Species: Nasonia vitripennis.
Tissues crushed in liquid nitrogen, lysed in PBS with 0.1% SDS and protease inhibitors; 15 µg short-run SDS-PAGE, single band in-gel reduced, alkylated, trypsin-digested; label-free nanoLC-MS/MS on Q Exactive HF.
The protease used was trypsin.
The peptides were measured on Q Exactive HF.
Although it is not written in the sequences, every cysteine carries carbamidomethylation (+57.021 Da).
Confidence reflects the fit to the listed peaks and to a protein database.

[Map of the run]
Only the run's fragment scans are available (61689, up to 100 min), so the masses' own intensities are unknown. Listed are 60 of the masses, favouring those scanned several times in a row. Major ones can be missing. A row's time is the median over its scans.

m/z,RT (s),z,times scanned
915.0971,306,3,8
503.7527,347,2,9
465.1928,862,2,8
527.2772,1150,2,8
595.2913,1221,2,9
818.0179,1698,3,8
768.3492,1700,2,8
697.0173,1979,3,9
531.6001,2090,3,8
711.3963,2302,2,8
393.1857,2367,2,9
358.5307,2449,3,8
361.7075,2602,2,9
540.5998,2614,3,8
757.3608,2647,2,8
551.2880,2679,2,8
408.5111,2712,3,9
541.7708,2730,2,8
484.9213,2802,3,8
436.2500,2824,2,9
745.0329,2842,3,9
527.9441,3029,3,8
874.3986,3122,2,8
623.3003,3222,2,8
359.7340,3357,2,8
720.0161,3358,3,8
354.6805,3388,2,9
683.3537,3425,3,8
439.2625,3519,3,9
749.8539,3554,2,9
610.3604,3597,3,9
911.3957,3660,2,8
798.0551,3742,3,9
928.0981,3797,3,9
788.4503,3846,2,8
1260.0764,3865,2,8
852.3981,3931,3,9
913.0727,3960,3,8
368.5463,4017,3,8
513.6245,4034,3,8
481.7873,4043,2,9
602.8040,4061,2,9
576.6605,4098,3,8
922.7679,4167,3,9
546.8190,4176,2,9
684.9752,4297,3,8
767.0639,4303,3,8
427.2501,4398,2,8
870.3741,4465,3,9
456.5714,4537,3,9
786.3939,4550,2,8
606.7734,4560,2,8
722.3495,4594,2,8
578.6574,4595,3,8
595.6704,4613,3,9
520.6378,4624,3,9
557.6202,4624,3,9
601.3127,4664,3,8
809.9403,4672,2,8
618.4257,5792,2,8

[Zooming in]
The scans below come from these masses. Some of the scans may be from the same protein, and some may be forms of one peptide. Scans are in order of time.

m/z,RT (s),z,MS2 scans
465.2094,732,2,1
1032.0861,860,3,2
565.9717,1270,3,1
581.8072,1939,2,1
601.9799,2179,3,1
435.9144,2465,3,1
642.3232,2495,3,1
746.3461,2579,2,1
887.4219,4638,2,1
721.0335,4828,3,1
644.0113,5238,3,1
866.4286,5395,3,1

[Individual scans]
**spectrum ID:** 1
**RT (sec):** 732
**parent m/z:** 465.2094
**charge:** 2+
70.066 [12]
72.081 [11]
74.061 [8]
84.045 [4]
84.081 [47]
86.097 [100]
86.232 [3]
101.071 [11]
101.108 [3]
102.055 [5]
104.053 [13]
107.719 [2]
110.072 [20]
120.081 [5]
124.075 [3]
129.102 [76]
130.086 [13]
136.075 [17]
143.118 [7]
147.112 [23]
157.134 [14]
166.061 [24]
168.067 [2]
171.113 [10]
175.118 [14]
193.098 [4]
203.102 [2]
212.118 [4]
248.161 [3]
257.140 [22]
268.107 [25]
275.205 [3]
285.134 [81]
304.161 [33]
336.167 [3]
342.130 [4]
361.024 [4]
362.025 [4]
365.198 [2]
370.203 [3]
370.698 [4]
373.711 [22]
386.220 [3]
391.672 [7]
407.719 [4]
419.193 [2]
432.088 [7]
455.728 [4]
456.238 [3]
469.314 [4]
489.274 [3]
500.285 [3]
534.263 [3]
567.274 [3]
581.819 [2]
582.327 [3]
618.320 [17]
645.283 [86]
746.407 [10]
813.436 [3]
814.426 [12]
Proposed peptide: FHPEDER
Assignment confidence: almost certain
From: Choline/carnitine acyltransferase domain-containing protein (A0A7M7LSA6)
Assignments: {"y1": 175.118, "y2": 304.161, "y5": 645.283, "y6^2": 391.672, "b2": 285.134, "a2": 257.140, "internal PED": 342.130, "immonium P": 70.066, "immonium E-H2O": 84.045, "immonium E": 102.055, "immonium H": 110.072, "immonium F": 120.081}

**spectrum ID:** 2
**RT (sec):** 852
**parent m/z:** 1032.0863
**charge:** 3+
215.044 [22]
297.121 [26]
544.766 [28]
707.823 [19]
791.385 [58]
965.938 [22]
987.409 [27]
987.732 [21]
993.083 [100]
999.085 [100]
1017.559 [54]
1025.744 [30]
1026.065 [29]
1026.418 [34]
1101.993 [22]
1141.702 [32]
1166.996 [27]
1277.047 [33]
Proposed peptide: no peptide assigned

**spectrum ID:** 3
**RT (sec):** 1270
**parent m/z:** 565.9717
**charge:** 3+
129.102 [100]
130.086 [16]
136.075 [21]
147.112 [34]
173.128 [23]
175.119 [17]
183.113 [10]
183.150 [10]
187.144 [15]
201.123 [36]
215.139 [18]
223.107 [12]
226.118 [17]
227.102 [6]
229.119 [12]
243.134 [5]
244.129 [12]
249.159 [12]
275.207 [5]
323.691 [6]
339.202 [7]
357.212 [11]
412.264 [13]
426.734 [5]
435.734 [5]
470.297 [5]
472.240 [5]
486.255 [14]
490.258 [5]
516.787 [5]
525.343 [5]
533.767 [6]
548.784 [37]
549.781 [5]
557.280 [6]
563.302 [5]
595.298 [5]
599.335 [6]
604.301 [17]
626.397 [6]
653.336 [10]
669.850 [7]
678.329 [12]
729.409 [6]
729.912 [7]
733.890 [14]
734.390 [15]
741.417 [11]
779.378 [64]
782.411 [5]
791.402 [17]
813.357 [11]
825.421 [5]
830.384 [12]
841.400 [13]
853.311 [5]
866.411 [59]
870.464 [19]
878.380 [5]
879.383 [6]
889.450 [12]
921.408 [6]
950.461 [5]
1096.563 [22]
Proposed peptide: IDKLEPEEDTLHKK selected as M+1
Assignment confidence: almost certain
From: T-complex protein 11-like protein 1 (A0A7M7LQU4)
Assignments: {"y1": 147.112, "y2": 275.207, "y3": 412.264, "y4": 525.343, "y5": 626.397, "y6": 741.417, "y7": 870.464, "y7^2": 435.734, "y9": 1096.563, "y9^2": 548.784, "y11^2": 669.850, "y12^2": 733.890, "y13^2": 791.402, "b2": 229.119, "b3": 357.212, "b4": 470.297, "b5": 599.335, "b7": 825.421, "y1-H2O": 129.102, "y1-NH3": 130.086, "y7-H2O^2": 426.734, "y10-H2O^2": 604.301, "y13-H2O^2": 782.411, "b3-H2O": 339.202, "a2": 201.123, "internal DKLE": 486.255, "y12^2 M+1": 734.390}

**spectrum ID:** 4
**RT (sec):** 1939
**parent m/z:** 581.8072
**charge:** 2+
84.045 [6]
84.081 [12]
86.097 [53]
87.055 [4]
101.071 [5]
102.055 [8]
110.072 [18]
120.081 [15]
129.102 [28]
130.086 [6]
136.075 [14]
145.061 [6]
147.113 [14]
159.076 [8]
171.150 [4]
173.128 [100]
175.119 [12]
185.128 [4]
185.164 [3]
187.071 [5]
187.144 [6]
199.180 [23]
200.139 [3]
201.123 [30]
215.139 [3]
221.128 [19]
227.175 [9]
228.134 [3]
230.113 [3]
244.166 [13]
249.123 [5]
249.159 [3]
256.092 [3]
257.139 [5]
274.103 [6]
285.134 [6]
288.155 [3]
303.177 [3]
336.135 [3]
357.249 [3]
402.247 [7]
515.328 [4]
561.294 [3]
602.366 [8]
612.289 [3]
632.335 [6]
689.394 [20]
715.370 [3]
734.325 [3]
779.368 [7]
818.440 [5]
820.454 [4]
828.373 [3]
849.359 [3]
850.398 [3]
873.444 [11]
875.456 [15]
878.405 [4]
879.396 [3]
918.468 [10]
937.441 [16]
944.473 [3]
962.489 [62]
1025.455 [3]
Proposed peptide: SISGESSLVQR
Assignment confidence: almost certain
From: Choline/carnitine acyltransferase domain-containing protein (A0A7M7LSA6)
Assignments: {"y1": 175.119, "y2": 303.177, "y3": 402.247, "y4": 515.328, "y5": 602.366, "y6": 689.394, "y7": 818.440, "y8": 875.456, "y9": 962.489, "b2": 201.123, "b3": 288.155, "y9-H2O": 944.473, "a2": 173.128, "internal SG": 145.061, "internal GE-CO": 159.076, "internal GE": 187.071, "internal VQ-CO": 200.139, "internal VQ": 228.134, "internal SGE-H2O": 256.092, "internal SGE": 274.103, "immonium E-H2O": 84.045, "immonium L/I": 86.097, "immonium Q": 101.071, "immonium E": 102.055}

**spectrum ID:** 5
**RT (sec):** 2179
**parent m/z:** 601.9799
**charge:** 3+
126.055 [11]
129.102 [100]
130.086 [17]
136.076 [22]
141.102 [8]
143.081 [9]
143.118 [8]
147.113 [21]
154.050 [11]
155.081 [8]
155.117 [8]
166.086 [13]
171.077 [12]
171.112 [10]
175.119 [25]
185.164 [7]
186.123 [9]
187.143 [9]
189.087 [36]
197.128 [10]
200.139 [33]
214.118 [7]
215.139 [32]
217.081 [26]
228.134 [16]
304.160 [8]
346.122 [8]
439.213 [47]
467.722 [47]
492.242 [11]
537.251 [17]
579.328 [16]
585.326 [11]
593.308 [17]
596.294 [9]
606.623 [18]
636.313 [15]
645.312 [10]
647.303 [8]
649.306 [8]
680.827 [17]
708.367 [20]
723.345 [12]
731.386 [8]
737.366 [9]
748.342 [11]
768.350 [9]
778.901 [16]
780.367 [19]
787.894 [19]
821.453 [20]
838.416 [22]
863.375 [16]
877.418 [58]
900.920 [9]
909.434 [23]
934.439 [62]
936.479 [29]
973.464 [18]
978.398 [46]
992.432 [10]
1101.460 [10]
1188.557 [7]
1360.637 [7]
Proposed peptide: KTTIATDHDLEYIQR
Assignment confidence: almost certain
From: Choline/carnitine acyltransferase domain-containing protein (A0A7M7LSA6)
Assignments: {"y1": 175.119, "y4": 579.328, "y5": 708.367, "y6": 821.453, "y7": 936.479, "y9": 1188.557, "y10^2": 645.312, "y11": 1360.637, "y11^2": 680.827, "y12^2": 737.366, "y13^2": 787.894, "y14^2": 838.416, "b7": 731.386, "b9^2": 492.242, "y10-H2O^2": 636.313, "precursor-NH3^3": 596.294, "immonium Y": 136.076}

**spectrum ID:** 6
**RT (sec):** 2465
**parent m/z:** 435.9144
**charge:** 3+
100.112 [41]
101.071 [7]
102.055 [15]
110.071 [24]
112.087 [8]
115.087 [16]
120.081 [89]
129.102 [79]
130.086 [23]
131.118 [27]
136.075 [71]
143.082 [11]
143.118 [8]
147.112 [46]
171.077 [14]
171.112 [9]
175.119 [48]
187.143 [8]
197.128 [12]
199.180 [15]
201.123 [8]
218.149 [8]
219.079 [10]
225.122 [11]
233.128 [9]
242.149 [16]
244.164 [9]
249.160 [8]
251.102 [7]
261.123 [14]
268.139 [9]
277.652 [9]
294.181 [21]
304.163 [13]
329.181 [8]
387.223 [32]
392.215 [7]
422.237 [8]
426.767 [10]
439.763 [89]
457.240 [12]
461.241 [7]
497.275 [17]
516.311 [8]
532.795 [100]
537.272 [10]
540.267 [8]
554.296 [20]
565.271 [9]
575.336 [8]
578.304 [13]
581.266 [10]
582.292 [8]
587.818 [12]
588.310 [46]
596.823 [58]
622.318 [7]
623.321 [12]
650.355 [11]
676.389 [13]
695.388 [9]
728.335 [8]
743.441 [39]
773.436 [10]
Proposed peptide: IQADGLLYTRR
Assignment confidence: almost certain
From: T-complex protein 11-like protein 1 (A0A7M7LQU4)
Assignments: {"y1": 175.119, "y7^2": 439.763, "y8^2": 497.275, "y9^2": 532.795, "y10^2": 596.823, "b2": 242.149, "y4-NH3": 578.304, "y10-H2O^2": 587.818, "y10-NH3^2": 588.310, "b2-NH3": 225.122, "immonium Q": 101.071, "immonium R-NH3": 112.087, "immonium Y": 136.075}

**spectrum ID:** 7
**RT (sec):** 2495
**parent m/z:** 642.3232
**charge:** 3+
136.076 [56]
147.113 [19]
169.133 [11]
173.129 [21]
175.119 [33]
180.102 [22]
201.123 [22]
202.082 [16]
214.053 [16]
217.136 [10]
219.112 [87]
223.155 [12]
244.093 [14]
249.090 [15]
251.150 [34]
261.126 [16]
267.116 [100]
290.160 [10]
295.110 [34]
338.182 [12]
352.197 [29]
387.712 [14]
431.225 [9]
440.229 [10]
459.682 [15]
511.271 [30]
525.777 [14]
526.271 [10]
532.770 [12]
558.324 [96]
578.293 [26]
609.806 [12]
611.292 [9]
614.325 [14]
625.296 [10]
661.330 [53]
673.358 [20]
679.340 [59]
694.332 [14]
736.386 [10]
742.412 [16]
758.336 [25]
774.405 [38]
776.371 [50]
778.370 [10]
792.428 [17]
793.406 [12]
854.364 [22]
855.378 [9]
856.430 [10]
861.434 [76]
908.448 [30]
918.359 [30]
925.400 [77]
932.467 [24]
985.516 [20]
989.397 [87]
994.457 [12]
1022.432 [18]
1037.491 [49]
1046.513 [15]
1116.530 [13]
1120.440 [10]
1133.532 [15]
Proposed peptide: HLTPETISNASTDPNSLK
Assignment confidence: almost certain
From: T-complex protein 11-like protein 1 (A0A7M7LQU4)
Assignments: {"y1": 147.113, "y5": 558.324, "y6": 673.358, "y7": 774.405, "y8": 861.434, "y8^2": 431.225, "y9": 932.467, "y10": 1046.513, "y11": 1133.532, "b2": 251.150, "b3": 352.197, "b5": 578.293, "b6": 679.340, "b7": 792.428, "b8^2": 440.229, "b10^2": 532.770, "y11-NH3": 1116.530, "y15-H2O^2": 778.370, "b6-H2O": 661.330, "b7-H2O^2": 387.712, "a2": 223.155}

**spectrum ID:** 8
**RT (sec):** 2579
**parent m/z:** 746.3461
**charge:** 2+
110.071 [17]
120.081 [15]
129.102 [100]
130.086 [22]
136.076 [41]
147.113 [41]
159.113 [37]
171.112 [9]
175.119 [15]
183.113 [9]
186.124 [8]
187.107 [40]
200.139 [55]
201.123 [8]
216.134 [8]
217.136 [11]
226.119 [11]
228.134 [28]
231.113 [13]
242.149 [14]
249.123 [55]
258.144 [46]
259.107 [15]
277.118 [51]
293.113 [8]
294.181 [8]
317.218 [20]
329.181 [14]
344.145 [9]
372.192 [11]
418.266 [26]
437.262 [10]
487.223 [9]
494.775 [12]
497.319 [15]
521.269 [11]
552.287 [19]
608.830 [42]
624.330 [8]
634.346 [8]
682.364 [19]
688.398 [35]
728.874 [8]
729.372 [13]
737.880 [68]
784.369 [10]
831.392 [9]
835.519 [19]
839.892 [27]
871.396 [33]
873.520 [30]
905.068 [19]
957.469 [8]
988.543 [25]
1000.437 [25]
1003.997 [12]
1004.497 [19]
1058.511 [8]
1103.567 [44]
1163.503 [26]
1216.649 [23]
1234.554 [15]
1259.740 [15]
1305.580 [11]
Proposed peptide: SVAAYESCSTAAFK
Assignment confidence: almost certain
From: Choline/carnitine acyltransferase domain-containing protein (A0A7M7LSA6)
Assignments: {"y1": 147.113, "y2": 294.181, "y6": 624.330, "y7": 784.369, "y8": 871.396, "y9": 1000.437, "y10": 1163.503, "y12": 1305.580, "b2": 187.107, "b3": 258.144, "b4": 329.181, "y1-H2O": 129.102, "y1-NH3": 130.086, "a2": 159.113, "internal VAA": 242.149, "immonium F": 120.081, "immonium Y": 136.076}
Another precursor seems to contribute: EFLDDGKGNVTGIK (2+, m/z 746.89): b2 277.118, y3 317.218, y4 418.266, y7 688.398, y9 873.520, y10 988.543, y11 1103.567, y12 1216.649

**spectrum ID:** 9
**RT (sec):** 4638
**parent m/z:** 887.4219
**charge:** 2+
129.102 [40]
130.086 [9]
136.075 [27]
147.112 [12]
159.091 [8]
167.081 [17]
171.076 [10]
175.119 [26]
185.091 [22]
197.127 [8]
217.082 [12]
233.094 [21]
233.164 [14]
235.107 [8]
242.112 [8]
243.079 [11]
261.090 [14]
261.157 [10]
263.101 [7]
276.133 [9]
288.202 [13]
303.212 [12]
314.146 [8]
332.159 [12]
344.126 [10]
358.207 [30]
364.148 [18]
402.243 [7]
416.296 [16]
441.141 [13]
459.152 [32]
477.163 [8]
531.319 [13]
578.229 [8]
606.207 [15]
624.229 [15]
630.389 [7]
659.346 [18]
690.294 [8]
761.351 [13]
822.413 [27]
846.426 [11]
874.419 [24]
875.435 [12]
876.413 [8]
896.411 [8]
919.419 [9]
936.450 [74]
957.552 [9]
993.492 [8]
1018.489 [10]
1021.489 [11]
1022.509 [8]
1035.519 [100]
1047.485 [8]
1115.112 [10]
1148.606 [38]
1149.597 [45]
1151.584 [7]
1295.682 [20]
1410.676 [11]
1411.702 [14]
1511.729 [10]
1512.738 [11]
Proposed peptide: unidentified

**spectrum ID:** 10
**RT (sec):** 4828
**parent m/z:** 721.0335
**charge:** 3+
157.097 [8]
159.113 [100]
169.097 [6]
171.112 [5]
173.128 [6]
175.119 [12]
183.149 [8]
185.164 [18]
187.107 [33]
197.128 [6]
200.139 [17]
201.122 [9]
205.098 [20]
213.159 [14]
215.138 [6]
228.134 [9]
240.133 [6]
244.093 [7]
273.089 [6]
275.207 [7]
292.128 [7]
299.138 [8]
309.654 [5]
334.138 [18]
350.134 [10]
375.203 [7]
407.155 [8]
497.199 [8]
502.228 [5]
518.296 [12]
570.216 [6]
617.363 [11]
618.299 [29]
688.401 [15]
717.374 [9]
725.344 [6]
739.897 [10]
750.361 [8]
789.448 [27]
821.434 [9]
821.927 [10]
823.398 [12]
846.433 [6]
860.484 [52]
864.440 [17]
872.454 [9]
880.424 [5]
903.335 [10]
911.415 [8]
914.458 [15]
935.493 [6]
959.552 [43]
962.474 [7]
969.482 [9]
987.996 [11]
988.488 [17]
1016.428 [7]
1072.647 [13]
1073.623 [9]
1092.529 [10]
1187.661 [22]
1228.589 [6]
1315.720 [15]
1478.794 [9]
Proposed peptide: SVFGEYYQDIVATAVNEKK
Assignment confidence: almost certain
From: T-complex protein 11-like protein 1 (A0A7M7LQU4)
Assignments: {"y2": 275.207, "y4": 518.296, "y5": 617.363, "y6": 688.401, "y7": 789.448, "y8": 860.484, "y9": 959.552, "y10": 1072.647, "y11": 1187.661, "y12": 1315.720, "y13": 1478.794, "y13^2": 739.897, "y14^2": 821.434, "y16^2": 914.458, "y17^2": 987.996, "b2": 187.107, "b2-H2O": 169.097, "b5-H2O": 502.228, "a2": 159.113, "internal VA": 171.112, "internal IV-CO": 185.164, "internal FG": 205.098, "internal IV": 213.159, "internal QD": 244.093, "internal YQ": 292.128, "internal FGE": 334.138, "internal GEY": 350.134, "internal YQD": 407.155, "internal YYQD": 570.216}

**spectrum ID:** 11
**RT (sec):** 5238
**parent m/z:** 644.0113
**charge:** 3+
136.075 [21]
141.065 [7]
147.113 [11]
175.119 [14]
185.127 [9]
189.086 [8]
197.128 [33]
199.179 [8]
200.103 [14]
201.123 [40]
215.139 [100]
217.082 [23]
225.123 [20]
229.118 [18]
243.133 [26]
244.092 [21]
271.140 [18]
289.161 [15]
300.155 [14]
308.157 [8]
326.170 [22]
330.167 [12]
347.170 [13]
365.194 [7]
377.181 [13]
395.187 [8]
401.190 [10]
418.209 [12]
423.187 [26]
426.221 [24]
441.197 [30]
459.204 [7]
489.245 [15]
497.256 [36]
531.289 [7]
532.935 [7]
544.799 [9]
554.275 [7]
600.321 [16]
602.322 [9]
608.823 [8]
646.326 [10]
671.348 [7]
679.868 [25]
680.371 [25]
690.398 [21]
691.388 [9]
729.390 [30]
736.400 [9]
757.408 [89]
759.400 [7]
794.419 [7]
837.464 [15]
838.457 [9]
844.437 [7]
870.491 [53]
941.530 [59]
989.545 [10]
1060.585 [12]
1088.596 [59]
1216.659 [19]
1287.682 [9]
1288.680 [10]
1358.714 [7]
Proposed peptide: ELTDLAAQFAILFAHNR
Assignment confidence: almost certain
From: T-complex protein 11-like protein 1 (A0A7M7LQU4)
Assignments: {"y1": 175.119, "y2": 289.161, "y3": 426.221, "y4": 497.256, "y6": 757.408, "y7": 870.491, "y8": 941.530, "y9": 1088.596, "y9^2": 544.799, "y10": 1216.659, "y10^2": 608.823, "y11": 1287.682, "y12": 1358.714, "y12^2": 679.868, "y13^2": 736.400, "y15^2": 844.437, "b2": 243.133, "b4": 459.204, "y10-NH3^2": 600.321, "y12-NH3^2": 671.348, "b2-H2O": 225.123, "b3-H2O": 326.170, "b4-H2O": 441.197, "b5-H2O": 554.275, "a2": 215.139, "internal LA": 185.127, "internal TD-CO": 189.086, "internal AQ": 200.103, "internal DL-CO": 201.123, "internal TD": 217.082, "internal DL": 229.118, "internal AAQ": 271.140, "internal DLA": 300.155, "internal LTD": 330.167, "internal AQF": 347.170, "internal AAQF": 418.209, "y12^2 M+1": 680.371, "y11 M+1": 1288.680}

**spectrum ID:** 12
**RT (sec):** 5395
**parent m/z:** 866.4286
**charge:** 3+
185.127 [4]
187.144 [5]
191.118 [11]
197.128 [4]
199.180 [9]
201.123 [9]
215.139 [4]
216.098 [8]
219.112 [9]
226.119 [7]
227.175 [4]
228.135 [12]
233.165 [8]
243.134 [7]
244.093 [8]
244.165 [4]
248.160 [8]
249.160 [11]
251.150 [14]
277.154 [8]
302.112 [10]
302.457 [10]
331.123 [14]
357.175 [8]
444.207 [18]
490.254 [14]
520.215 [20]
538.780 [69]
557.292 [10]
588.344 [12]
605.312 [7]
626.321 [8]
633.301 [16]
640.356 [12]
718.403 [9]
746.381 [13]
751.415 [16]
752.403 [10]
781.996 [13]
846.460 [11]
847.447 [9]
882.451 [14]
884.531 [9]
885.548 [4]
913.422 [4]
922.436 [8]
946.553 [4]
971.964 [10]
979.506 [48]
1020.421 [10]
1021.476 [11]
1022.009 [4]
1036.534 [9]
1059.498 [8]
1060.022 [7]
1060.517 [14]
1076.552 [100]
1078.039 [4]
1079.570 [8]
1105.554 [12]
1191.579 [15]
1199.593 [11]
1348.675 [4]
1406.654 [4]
Proposed peptide: AFWDILSNELSQDPPMYTQALR selected as M+2
Assignment confidence: highly likely
From: T-complex protein 11-like protein 1 (A0A7M7LQU4)
Assignments: {"y5": 588.344, "y6": 751.415, "y7": 882.451, "y8": 979.506, "y8^2": 490.254, "y9": 1076.552, "y9^2": 538.780, "y10": 1191.579, "b2": 219.112, "b4": 520.215, "b5": 633.301, "b6": 746.381, "a2": 191.118, "internal AL": 185.127, "internal IL-CO": 199.180, "internal LS": 201.123, "internal EL-CO": 215.139, "internal SQ": 216.098, "internal IL": 227.175, "internal EL": 243.134, "internal NE": 244.093, "internal WD": 302.112, "internal SNE": 331.123, "internal NEL": 357.175, "internal LSNE": 444.207}

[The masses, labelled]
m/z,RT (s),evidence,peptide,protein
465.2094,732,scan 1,FHPEDER,Choline/carnitine acyltransferase domain-containing protein (A0A7M7LSA6)
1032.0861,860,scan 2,no label,-
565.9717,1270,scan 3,IDKLEPEEDTLHKK selected as M+1,T-complex protein 11-like protein 1 (A0A7M7LQU4)
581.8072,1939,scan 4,SISGESSLVQR,Choline/carnitine acyltransferase domain-containing protein (A0A7M7LSA6)
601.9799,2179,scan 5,KTTIATDHDLEYIQR,Choline/carnitine acyltransferase domain-containing protein (A0A7M7LSA6)
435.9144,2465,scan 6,IQADGLLYTRR,T-complex protein 11-like protein 1 (A0A7M7LQU4)
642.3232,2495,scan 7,HLTPETISNASTDPNSLK,T-complex protein 11-like protein 1 (A0A7M7LQU4)
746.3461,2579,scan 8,SVAAYESCSTAAFK,Choline/carnitine acyltransferase domain-containing protein (A0A7M7LSA6)
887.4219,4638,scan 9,no label,-
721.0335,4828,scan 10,SVFGEYYQDIVATAVNEKK,T-complex protein 11-like protein 1 (A0A7M7LQU4)
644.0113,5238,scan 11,ELTDLAAQFAILFAHNR,T-complex protein 11-like protein 1 (A0A7M7LQU4)
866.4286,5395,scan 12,AFWDILSNELSQDPPMYTQALR selected as M+2,T-complex protein 11-like protein 1 (A0A7M7LQU4)

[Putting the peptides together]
- Scans 1, 4, 5 and 8: 4 peptides of Choline/carnitine acyltransferase domain-containing protein (A0A7M7LSA6). These scans cover residues 29-43, 404-421 and 489-502 of its 661 residues.
- Scans 3, 6, 7, 10, 11 and 12: 6 peptides of T-complex protein 11-like protein 1 (A0A7M7LQU4). These scans cover residues 91-104, 112-133, 257-267, 272-289 and 461-496 of its 508 residues.